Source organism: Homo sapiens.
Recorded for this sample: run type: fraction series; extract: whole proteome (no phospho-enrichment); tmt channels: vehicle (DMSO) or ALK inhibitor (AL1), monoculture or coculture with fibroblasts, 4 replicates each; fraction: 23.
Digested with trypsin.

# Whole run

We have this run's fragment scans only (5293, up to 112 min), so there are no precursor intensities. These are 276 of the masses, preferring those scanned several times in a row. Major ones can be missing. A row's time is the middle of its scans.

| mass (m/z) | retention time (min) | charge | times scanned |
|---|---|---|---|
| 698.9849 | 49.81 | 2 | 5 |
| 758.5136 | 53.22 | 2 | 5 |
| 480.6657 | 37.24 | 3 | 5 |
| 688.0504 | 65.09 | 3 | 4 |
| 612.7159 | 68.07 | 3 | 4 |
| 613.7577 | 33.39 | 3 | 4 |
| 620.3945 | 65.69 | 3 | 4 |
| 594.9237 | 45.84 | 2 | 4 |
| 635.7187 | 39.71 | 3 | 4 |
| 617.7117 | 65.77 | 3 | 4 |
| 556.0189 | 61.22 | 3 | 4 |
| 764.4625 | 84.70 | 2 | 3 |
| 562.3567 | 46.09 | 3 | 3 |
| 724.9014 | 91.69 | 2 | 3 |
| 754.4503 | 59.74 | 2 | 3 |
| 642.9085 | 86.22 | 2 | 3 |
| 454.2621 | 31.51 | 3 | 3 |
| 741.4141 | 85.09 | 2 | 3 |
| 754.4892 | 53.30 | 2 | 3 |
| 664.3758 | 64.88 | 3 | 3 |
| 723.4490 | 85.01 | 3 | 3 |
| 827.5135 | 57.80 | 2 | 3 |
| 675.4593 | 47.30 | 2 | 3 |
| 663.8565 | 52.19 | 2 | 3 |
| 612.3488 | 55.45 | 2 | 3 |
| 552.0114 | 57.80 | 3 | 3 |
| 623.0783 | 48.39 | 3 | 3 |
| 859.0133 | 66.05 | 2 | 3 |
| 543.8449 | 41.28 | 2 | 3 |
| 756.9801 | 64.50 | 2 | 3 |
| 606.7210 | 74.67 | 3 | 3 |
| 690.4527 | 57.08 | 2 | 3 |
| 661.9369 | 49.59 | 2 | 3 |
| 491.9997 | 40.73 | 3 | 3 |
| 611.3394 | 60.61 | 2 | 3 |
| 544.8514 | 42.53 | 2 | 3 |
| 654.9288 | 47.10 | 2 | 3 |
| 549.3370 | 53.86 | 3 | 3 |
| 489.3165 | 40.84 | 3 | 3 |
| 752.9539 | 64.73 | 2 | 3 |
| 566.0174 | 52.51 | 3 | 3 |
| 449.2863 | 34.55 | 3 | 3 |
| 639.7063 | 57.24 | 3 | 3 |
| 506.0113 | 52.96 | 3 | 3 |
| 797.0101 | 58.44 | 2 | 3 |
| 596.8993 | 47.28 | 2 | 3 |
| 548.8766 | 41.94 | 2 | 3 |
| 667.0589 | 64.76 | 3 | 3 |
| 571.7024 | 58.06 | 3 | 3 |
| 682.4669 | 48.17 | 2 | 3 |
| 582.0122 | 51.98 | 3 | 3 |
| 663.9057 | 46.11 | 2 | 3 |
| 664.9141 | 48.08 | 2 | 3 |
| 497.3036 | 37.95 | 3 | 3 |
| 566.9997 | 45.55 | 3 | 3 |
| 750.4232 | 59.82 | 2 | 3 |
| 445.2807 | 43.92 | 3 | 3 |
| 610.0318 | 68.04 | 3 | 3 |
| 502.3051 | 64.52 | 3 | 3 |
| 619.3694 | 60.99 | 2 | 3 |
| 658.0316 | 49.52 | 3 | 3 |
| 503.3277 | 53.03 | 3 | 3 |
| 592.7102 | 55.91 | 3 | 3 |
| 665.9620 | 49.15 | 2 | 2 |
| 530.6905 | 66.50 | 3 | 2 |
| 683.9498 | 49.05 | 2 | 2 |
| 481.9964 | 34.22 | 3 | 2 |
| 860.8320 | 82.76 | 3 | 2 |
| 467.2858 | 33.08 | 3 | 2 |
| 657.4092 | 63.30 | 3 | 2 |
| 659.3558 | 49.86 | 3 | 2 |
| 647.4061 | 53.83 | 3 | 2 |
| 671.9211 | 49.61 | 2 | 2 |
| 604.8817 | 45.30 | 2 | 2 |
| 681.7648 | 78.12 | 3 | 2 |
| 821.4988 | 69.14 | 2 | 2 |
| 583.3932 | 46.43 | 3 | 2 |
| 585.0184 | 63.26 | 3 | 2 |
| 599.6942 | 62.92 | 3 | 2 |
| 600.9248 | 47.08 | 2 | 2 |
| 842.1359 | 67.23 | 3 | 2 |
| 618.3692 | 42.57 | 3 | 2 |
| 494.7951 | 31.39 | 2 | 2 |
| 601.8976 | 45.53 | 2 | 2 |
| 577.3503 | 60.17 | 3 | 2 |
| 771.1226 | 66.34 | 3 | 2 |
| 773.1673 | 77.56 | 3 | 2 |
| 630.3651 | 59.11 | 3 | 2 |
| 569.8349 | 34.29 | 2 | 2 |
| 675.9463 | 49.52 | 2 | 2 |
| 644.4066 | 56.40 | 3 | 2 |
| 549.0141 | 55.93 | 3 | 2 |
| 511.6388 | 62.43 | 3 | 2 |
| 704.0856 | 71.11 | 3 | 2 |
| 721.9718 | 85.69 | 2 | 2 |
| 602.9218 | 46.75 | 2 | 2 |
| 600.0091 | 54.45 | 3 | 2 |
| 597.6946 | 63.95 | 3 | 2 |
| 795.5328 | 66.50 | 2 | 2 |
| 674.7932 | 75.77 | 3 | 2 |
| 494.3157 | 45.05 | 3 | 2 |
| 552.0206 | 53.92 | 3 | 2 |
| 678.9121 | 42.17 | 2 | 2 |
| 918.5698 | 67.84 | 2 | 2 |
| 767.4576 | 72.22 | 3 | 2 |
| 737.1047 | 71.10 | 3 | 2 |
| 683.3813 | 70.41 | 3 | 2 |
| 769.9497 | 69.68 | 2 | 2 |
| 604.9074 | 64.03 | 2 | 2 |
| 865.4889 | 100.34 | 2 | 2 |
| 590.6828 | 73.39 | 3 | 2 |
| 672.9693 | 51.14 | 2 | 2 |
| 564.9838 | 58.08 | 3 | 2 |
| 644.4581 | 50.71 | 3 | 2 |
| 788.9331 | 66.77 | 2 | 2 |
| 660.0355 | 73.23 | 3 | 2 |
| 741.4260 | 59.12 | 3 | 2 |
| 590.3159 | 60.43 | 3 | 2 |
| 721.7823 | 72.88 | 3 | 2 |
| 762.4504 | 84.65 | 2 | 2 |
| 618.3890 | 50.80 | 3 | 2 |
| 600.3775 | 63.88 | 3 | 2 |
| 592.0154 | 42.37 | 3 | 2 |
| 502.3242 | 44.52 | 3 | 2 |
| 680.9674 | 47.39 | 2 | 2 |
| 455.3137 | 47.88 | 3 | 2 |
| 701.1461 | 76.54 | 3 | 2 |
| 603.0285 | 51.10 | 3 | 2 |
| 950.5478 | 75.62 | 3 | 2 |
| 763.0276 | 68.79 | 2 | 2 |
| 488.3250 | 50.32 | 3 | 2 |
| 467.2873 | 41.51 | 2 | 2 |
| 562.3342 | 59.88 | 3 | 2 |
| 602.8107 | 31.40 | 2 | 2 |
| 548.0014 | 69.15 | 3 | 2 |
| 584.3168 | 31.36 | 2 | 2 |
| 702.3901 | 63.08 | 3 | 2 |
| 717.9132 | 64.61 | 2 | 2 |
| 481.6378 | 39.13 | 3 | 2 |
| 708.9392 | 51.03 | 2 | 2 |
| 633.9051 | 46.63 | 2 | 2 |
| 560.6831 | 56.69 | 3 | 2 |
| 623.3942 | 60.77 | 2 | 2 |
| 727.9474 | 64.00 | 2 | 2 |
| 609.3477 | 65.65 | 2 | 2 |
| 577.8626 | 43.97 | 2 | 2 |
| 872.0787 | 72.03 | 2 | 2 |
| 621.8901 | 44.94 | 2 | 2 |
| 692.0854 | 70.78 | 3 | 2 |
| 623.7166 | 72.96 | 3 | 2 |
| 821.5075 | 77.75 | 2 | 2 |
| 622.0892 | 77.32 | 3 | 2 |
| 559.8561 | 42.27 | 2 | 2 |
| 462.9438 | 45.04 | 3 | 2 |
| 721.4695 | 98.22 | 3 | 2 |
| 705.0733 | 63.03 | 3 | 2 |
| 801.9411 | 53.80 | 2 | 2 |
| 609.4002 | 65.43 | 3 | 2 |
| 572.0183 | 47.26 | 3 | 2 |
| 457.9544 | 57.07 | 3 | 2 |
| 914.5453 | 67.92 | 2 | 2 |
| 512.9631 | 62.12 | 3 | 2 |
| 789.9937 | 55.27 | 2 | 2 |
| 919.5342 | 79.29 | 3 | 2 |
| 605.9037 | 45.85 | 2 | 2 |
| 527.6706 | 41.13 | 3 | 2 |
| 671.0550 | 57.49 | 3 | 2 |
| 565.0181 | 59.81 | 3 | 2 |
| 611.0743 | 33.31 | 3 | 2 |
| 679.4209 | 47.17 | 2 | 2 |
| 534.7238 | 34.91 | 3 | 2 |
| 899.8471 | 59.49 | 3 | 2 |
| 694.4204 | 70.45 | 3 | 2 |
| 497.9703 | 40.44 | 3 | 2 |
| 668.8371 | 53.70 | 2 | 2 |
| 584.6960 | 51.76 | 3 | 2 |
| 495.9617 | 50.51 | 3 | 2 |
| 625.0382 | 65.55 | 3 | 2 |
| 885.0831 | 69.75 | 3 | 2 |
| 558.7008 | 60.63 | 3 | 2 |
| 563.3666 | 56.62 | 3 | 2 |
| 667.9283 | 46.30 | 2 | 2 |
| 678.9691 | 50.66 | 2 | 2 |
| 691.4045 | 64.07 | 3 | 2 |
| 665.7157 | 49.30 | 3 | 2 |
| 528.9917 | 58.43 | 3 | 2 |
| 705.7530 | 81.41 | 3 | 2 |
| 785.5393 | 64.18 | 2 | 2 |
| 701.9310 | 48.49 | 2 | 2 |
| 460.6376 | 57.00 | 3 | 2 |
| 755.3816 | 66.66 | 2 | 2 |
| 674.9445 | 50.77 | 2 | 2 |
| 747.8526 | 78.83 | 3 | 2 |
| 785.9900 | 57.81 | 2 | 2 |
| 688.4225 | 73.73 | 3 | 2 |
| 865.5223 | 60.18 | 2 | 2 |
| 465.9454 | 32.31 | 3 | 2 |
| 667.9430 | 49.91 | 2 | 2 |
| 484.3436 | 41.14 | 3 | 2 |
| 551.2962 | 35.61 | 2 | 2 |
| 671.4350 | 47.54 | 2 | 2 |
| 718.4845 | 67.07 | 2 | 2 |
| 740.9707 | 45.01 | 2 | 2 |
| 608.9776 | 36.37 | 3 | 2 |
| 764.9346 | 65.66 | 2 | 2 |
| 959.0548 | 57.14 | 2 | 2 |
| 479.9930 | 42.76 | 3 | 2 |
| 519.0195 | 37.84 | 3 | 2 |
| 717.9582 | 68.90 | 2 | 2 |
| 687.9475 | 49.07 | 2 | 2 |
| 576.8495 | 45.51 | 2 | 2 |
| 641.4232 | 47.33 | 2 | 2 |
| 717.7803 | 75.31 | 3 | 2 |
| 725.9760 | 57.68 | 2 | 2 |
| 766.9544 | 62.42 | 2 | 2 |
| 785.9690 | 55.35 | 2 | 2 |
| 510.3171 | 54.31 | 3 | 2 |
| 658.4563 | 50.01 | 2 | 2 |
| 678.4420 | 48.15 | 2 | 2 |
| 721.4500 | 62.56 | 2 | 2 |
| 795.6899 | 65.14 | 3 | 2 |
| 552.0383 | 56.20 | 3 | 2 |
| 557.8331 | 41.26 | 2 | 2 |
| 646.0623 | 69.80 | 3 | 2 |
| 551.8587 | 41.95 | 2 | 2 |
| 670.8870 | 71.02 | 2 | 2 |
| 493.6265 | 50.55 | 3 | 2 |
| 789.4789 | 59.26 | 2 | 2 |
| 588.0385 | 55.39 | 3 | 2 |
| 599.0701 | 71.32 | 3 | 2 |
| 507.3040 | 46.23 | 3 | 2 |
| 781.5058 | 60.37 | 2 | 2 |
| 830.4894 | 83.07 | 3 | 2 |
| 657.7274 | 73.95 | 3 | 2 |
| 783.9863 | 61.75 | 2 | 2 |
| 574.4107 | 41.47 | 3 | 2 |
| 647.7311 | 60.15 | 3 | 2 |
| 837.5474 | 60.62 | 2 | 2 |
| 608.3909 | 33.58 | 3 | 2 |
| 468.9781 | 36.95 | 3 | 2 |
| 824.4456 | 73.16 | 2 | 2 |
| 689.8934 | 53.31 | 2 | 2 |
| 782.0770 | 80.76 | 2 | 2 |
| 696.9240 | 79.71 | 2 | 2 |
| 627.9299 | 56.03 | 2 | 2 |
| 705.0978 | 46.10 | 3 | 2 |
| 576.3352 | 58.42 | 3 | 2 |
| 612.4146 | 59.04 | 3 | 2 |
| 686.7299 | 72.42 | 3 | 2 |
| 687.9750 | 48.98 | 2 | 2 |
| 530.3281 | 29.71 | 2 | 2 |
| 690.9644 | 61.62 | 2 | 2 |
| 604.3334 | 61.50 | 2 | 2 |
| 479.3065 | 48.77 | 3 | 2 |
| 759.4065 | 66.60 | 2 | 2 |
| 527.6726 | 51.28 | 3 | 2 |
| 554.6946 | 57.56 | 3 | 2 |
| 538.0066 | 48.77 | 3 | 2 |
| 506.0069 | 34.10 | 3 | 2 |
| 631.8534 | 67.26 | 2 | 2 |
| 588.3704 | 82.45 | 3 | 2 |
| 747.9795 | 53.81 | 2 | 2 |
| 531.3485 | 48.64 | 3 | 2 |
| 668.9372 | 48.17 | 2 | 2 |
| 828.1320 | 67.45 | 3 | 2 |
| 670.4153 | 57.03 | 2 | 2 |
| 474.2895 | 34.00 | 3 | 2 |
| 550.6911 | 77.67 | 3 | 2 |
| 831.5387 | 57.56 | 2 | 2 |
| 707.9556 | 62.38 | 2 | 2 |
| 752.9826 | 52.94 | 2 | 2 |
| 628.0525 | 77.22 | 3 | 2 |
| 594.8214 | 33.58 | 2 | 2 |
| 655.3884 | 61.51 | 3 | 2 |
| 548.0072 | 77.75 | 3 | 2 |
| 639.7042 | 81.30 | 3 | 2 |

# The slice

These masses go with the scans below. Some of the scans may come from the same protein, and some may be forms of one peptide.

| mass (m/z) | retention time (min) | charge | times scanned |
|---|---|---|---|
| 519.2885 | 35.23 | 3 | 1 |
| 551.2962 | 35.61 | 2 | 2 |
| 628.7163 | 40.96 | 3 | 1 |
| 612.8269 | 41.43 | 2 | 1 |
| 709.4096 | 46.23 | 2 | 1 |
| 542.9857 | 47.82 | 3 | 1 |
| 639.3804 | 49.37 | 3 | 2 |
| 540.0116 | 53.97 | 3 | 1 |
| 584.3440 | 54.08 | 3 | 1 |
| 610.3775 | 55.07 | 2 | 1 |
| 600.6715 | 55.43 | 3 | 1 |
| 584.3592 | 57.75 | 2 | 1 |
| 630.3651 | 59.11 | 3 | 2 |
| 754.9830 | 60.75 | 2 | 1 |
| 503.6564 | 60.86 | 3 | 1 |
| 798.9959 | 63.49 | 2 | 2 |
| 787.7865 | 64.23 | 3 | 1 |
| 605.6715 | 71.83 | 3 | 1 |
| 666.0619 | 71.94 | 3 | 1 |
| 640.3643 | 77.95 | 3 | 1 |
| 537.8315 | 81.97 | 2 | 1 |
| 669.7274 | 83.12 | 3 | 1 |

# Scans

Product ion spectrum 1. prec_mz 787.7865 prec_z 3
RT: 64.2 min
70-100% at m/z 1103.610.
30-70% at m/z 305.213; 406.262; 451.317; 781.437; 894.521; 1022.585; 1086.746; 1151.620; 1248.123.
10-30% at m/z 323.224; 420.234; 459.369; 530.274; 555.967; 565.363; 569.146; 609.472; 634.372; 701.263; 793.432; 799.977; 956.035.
Peak annotations: b1 at 406.262, b4 at 781.437, y1 at 451.317, b6 at 1022.585, b5 at 894.521, b7 at 1151.620, cleaved tag at 305.213, b3 at 634.372, b13(2+) at 956.035, y2 at 565.363
Call: (+304.21)-TVEFLQEYIVNRNK(+304.21) - 0.99
Source protein: A-kinase anchor protein 8 (AKAP8, O43823)

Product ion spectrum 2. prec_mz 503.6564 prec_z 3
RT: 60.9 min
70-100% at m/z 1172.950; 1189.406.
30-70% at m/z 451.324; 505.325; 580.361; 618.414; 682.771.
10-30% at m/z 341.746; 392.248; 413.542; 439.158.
Peak annotations: y2 at 580.361, y1 at 451.324, b2 at 505.325, b3 at 618.414, b1 at 392.248
Call: (+304.21)-SLIPTLEK(+304.21) - 0.90 or (+304.21)-SLLPTLEK(+304.21) - 0.05
Leucine and isoleucine cannot be told apart here.
Source protein: Pumilio homolog 3 (PUM3, Q15397) (or a close relative)

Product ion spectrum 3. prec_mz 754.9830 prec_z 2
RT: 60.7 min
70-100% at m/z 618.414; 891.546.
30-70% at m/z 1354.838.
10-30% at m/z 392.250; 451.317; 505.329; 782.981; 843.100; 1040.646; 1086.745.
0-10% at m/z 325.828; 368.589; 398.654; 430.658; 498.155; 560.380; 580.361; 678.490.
Same neutral mass as scan 2, at another charge and at about the same time. Shared peaks include that scan's b1, b2, b3, y1 and y2.
Peak annotations: y5 at 891.546, b3 at 618.414, b2 at 505.329, y1 at 451.317, b1 at 392.250, y2 at 580.361
Call: (+304.21)-SLIPTLEK(+304.21) - 0.90 or (+304.21)-SLLPTLEK(+304.21) - 0.05
Leucine and isoleucine cannot be told apart here.
Source protein: Pumilio homolog 3 (PUM3, Q15397) (or a close relative)

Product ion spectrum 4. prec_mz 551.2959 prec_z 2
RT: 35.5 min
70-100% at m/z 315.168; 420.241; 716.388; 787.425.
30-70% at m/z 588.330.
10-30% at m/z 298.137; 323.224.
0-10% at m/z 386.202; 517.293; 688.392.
Peak annotations: b5 at 787.425, y3 at 315.168, b4 at 716.388, b1 at 420.241, b3 at 588.330, y3-NH3 at 298.137, y4 at 386.202, a4 at 688.392, b2 at 517.293
Call: (+304.21)-DPAQAPQA - 0.99
Source protein: Copine-1 (CPNE1, Q99829)

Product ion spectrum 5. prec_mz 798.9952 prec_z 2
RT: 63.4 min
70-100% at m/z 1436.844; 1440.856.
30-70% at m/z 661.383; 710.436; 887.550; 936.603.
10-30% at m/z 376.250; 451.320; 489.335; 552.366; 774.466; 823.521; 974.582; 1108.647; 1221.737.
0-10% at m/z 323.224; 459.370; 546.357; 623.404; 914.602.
Peak annotations: b4 at 661.383, b6 at 887.550, y4 at 710.436, y6 at 936.603, b5 at 774.466, b1 at 376.250, y9 at 1221.737, b2 at 489.335, y1 at 451.320, y2 at 552.366, y8 at 1108.647, b7 at 974.582, y5 at 823.521, y3 at 623.404, b3 at 546.357
Call: (+304.21)-ALGDLISATK(+304.21) - 0.99
Source protein: Talin-1 (TLN1, Q9Y490)

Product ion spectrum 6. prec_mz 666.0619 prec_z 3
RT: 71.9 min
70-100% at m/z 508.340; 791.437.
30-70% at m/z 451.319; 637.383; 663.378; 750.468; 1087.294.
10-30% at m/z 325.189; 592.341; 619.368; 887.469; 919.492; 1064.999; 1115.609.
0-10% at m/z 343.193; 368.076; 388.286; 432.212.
Peak annotations: y2 at 508.340, b4 at 791.437, b3 at 663.378, y4 at 750.468, y3 at 637.383, y1 at 451.319, b7-H2O at 1115.609, b5 at 919.492, b2 at 592.341, y3-H2O at 619.368
Call: (+304.21)-TWAQQLTLLEGK(+304.21) - 0.99
Source protein: Nesprin-1 (SYNE1, Q8NF91)

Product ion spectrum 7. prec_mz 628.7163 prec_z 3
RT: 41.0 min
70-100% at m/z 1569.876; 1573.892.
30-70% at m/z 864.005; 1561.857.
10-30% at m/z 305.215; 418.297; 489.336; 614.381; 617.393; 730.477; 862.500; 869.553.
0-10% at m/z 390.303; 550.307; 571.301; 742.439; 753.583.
Peak annotations: b1 at 418.297, y2 at 614.381, b4 at 730.477, b5-NH3 at 869.553, cleaved tag at 305.215, b3 at 617.393, b2 at 489.336, a1 at 390.303, y3 at 742.439
Call: (+304.21)-LAQIRQQQYK(+304.21) - 0.99
Source protein: Talin-1 (TLN1, Q9Y490) (or a close relative)

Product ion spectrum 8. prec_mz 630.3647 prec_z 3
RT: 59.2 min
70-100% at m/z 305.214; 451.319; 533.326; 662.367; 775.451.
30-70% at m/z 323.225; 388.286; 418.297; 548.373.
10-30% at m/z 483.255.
Peak annotations: b3 at 662.367, b4 at 775.451, cleaved tag at 305.214, b2 at 533.326, y1 at 451.319, b1 at 418.297
Call: (+304.21)-LDELYGTWRK(+304.21) - 0.99
Source protein: Large ribosomal subunit protein uL4 (RPL4, P36578)

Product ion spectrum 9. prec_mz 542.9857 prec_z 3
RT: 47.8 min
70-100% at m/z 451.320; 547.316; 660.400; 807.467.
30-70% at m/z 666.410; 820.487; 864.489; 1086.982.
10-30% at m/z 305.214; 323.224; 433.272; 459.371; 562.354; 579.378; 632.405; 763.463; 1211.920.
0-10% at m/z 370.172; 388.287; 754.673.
Peak annotations: y1 at 451.320, b3 at 660.400, b4 at 807.467, b2 at 547.316, b5 at 864.489, y5 at 820.487, y3 at 666.410, y4 at 763.463, a3 at 632.405, y2 at 579.378, b1 at 433.272, y2-NH3 at 562.354, cleaved tag at 305.214, GPSQ internal at 370.172
Call: (+304.21)-QNIFGPSQK(+304.21) - 0.99
Source protein: E3 ubiquitin-protein ligase RNF213 (RNF213, Q63HN8)

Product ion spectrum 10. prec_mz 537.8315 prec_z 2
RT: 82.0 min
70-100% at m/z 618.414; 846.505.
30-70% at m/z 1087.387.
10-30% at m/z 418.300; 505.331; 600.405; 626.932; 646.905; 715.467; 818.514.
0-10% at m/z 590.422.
Peak annotations: b3 at 618.414, b5 at 846.505, b2 at 505.331, b3-H2O at 600.405, a5 at 818.514, b1 at 418.300, b4 at 715.467, a3 at 590.422
Call: (+304.21)-LSLPMPI - 0.98
Source protein: ER lumen protein-retaining receptor 3 (KDELR3, O43731)

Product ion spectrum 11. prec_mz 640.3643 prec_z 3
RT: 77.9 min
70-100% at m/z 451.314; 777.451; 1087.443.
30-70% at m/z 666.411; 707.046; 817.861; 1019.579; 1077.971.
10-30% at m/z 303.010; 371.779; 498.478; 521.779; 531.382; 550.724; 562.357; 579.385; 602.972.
Peak annotations: b4 at 777.451, y3 at 666.411, b6 at 1019.579, y2 at 579.385, b2 at 531.382, y2-NH3 at 562.357
Call: (+304.21)-LLMDLESFSQK(+304.21) - 0.99
Source protein: Serine/threonine-protein phosphatase 2A regulatory subunit B'' subunit alpha (PPP2R3A, Q06190)

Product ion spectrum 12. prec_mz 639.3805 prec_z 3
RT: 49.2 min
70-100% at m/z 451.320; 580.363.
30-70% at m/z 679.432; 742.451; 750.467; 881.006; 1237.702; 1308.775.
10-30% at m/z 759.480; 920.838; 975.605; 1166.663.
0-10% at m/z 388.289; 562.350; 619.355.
Peak annotations: y2 at 580.363, y1 at 451.320, b4-NH3 at 742.451, y4 at 750.467, y3 at 679.432, b8 at 1237.702, b7 at 1166.663, b4 at 759.480, y2-H2O at 562.350, b8(2+) at 619.355
Call: (+304.21)-LRGQPFYAVEK(+304.21) - 0.99
Source protein: Lipoma-preferred partner (LPP, Q93052)

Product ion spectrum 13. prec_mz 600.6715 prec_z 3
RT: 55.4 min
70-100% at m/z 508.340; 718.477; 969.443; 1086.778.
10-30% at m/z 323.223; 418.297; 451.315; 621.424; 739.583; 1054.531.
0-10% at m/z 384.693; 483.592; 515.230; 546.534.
Peak annotations: b6 at 969.443, y2 at 508.340, y4 at 718.477, y3 at 621.424, b1 at 418.297, y1 at 451.315
Call: (+304.21)-LC(+57.02)SSC(+57.02)GLPLGK(+304.21) - 0.99
Source protein: LIM and calponin homology domains-containing protein 1 (LIMCH1, Q9UPQ0)

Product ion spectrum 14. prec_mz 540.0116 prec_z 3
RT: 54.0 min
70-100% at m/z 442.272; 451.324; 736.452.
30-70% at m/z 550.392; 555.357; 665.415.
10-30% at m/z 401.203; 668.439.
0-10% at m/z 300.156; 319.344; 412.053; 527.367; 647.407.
Peak annotations: y1 at 451.324, y4 at 736.452, b1 at 442.272, y3 at 665.415, y2 at 550.392, b2 at 555.357, b3 at 668.439, TLAD internal at 401.203, LAD internal at 300.156, y3-H2O at 647.407, a2 at 527.367
Call: (+304.21)-HLLTLADVK(+304.21) - 0.99
Source protein: E3 ubiquitin-protein ligase RNF213 (RNF213, Q63HN8)

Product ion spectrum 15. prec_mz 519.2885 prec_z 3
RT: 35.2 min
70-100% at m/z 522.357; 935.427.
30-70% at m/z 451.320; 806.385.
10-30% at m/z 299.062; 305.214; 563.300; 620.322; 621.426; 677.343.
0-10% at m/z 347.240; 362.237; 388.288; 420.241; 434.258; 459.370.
Peak annotations: y2 at 522.357, b6 at 935.427, y1 at 451.320, b5 at 806.385, b4 at 677.343, y3 at 621.426, cleaved tag at 305.214, b2 at 563.300, b3 at 620.322, b1 at 434.258
Call: (+304.21)-EEGGEEVAK(+304.21) - 0.99
Source protein: Band 4.1-like protein 3 (EPB41L3, Q9Y2J2)

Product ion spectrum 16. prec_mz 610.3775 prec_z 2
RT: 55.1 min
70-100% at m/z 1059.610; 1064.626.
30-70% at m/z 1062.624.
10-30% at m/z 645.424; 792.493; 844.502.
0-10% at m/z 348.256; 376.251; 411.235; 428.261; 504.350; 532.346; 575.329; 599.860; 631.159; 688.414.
Peak annotations: b5 at 792.493, b4 at 645.424, y8 at 844.502, b3 at 532.346, y4-NH3 at 411.235, b1 at 376.251, y4 at 428.261, y5 at 575.329, y6 at 688.414, a1 at 348.256, a3 at 504.350
Call: (+304.21)-AGVIFPVGR - 0.99
Source protein: Core histone macro-H2A.1 (MACROH2A1, O75367) (or a close relative)

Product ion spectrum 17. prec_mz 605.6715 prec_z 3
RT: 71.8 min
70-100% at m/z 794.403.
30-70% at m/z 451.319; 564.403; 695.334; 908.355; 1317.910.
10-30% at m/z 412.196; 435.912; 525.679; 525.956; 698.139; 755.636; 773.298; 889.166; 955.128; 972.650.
Peak annotations: b4 at 794.403, y1 at 451.319, y2 at 564.403, b3 at 695.334
Call: (+304.21)-C(+57.02)TEVFYFLK(+304.21) - 0.99
Source protein: Zinc finger FYVE domain-containing protein 16 (ZFYVE16, Q7Z3T8)

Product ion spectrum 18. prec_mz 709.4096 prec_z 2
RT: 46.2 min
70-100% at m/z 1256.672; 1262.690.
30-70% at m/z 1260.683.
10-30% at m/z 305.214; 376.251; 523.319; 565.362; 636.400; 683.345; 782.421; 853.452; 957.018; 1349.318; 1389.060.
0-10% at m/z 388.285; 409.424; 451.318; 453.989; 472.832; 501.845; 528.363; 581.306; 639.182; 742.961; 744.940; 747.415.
Peak annotations: y3 at 636.400, b1 at 376.251, y2 at 565.362, b5 at 853.452, b2 at 523.319, cleaved tag at 305.214, b3 at 683.345, b4 at 782.421, y1 at 451.318
Call: (+304.21)-AFC(+57.02)VANK(+304.21) - 0.99
Source protein: Arf-GAP with coiled-coil, ANK repeat and PH domain-containing protein 2 (ACAP2, Q15057)

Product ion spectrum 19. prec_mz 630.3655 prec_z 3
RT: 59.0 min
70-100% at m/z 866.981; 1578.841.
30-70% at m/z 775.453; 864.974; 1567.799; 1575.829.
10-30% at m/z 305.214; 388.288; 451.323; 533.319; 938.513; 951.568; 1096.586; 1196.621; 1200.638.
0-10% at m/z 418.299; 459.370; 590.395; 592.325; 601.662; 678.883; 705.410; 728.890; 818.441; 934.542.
Same precursor as scan 8 and at about the same time. Shared peaks include scan 8's b1, b4 and y1.
Peak annotations: b4 at 775.453, y1 at 451.323, cleaved tag at 305.214, b5 at 938.513, y5 at 951.568, b7 at 1096.586, y8(2+) at 678.883, b1 at 418.299, y5-NH3 at 934.542, y2-NH3 at 590.395
Call: (+304.21)-LDELYGTWRK(+304.21) - 0.99
Source protein: Large ribosomal subunit protein uL4 (RPL4, P36578)

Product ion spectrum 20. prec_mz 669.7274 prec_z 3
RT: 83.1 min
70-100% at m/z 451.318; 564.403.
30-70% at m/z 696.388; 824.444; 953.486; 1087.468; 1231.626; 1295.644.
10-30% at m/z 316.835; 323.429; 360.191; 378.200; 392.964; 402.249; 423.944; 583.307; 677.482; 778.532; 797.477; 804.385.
Peak annotations: y1 at 451.318, y2 at 564.403, b5 at 953.486, b4 at 824.444, b3 at 696.388, y4 at 778.532, YLT-H2O internal at 360.191, b2 at 583.307, y3 at 677.482, YLT internal at 378.200
Call: (+304.21)-DYIQEYLTLLK(+304.21) - 0.99
Source protein: E3 ubiquitin-protein ligase RNF213 (RNF213, Q63HN8)

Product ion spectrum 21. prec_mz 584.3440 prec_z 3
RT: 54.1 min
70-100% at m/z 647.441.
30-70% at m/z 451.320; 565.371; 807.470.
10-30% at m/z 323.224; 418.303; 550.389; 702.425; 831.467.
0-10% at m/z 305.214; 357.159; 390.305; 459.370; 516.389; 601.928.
Peak annotations: y3 at 647.441, y1 at 451.320, b2 at 565.371, y4 at 807.470, b1 at 418.303, b3 at 702.425, b4 at 831.467, y2 at 550.389, cleaved tag at 305.214, a1 at 390.305, C(+57.02)PV internal at 357.159
Call: (+304.21)-LFHELC(+57.02)PVK(+304.21) - 0.99
Source protein: DnaJ homolog subfamily C member 16 (DNAJC16, Q9Y2G8)

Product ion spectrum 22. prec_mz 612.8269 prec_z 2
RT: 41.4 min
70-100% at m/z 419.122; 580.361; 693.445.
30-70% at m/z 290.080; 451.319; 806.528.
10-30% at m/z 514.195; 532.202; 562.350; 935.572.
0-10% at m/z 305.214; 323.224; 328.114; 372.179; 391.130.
Peak annotations: y2 at 580.361, b3 at 419.122, y3 at 693.445, b2 at 290.080, y1 at 451.319, y4 at 806.528, b4 at 532.202, y2-H2O at 562.350, y5 at 935.572, b4-H2O at 514.195, cleaved tag at 305.214, a3 at 391.130, EEL internal at 372.179
Call: C(+57.02)EELLEK(+304.21) - 0.50 or C(+57.02)EELIEK(+304.21) - 0.50
Leucine and isoleucine cannot be told apart here.
Source protein: Core histone macro-H2A.1 (MACROH2A1, O75367) (or a close relative)

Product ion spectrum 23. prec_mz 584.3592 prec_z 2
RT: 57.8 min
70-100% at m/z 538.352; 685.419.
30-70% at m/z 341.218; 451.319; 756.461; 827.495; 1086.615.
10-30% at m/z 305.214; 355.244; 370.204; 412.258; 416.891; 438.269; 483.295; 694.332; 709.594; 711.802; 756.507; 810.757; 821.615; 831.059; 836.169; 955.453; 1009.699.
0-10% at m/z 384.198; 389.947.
Peak annotations: y3 at 685.419, y2 at 538.352, y5 at 827.495, y4 at 756.461, b3 at 341.218, y1 at 451.319, b4 at 412.258, cleaved tag at 305.214, b5 at 483.295
Call: NLLAAFSK(+304.21) - 0.99
Source protein: Cohesin subunit SA-1 (STAG1, Q8WVM7)

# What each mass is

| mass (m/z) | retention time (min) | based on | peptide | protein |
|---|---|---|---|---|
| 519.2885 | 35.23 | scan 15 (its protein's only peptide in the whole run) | (+304.21)-EEGGEEVAK(+304.21) | EPB41L3 (rests on one peptide) |
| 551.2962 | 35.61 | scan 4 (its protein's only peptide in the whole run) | (+304.21)-DPAQAPQA | CPNE1 (rests on one peptide) |
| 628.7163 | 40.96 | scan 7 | (+304.21)-LAQIRQQQYK(+304.21) | TLN1 (or a close relative) |
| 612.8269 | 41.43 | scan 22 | C(+57.02)EELLEK(+304.21) (I or L uncertain) | MACROH2A1 (or a close relative) |
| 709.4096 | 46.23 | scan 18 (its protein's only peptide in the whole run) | (+304.21)-AFC(+57.02)VANK(+304.21) | ACAP2 (rests on one peptide) |
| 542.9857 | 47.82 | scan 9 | (+304.21)-QNIFGPSQK(+304.21) | RNF213 |
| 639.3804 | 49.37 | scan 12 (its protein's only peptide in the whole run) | (+304.21)-LRGQPFYAVEK(+304.21) | LPP (rests on one peptide) |
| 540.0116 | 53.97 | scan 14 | (+304.21)-HLLTLADVK(+304.21) | RNF213 |
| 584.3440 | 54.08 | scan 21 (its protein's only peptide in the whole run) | (+304.21)-LFHELC(+57.02)PVK(+304.21) | DNAJC16 (rests on one peptide) |
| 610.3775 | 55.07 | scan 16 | (+304.21)-AGVIFPVGR | MACROH2A1 (or a close relative) |
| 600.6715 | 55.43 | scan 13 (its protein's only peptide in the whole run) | (+304.21)-LC(+57.02)SSC(+57.02)GLPLGK(+304.21) | LIMCH1 (rests on one peptide) |
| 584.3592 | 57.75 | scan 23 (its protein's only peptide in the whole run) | NLLAAFSK(+304.21) | STAG1 (rests on one peptide) |
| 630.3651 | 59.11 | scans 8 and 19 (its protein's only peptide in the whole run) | (+304.21)-LDELYGTWRK(+304.21) | RPL4 (rests on one peptide) |
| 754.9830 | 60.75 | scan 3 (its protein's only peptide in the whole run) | (+304.21)-SLIPTLEK(+304.21) | PUM3 (or a close relative) (rests on one peptide) |
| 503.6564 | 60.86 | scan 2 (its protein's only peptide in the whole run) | (+304.21)-SLIPTLEK(+304.21) | PUM3 (or a close relative) (rests on one peptide) |
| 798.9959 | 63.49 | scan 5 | (+304.21)-ALGDLISATK(+304.21) | TLN1 |
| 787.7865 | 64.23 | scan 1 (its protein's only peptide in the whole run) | (+304.21)-TVEFLQEYIVNRNK(+304.21) | AKAP8 (rests on one peptide) |
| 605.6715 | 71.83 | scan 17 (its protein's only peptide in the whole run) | (+304.21)-C(+57.02)TEVFYFLK(+304.21) | ZFYVE16 (rests on one peptide) |
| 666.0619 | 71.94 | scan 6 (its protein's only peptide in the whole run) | (+304.21)-TWAQQLTLLEGK(+304.21) | SYNE1 (rests on one peptide) |
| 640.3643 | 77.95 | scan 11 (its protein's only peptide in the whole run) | (+304.21)-LLMDLESFSQK(+304.21) | PPP2R3A (rests on one peptide) |
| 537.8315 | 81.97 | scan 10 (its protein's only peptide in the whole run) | (+304.21)-LSLPMPI | KDELR3 (rests on one peptide) |
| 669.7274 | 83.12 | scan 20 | (+304.21)-DYIQEYLTLLK(+304.21) | RNF213 |

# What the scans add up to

- Scans 5 and 7: 2 peptides of Talin-1 (TLN1, Q9Y490). These scans cover residues 2090-2099 and 2522-2531 of its 2541 residues. 1 of the peptides could also come from a close relative.
- Scans 9, 14 and 20: 3 peptides of E3 ubiquitin-protein ligase RNF213 (RNF213, Q63HN8). These scans cover residues 1050-1058, 3020-3028 and 4148-4158 of its 5207 residues.
- Scans 16 and 22: 2 peptides of Core histone macro-H2A.1 (MACROH2A1, O75367). These scans cover residues 19-27 and 283-289 of its 369 residues. Each could also come from a close relative.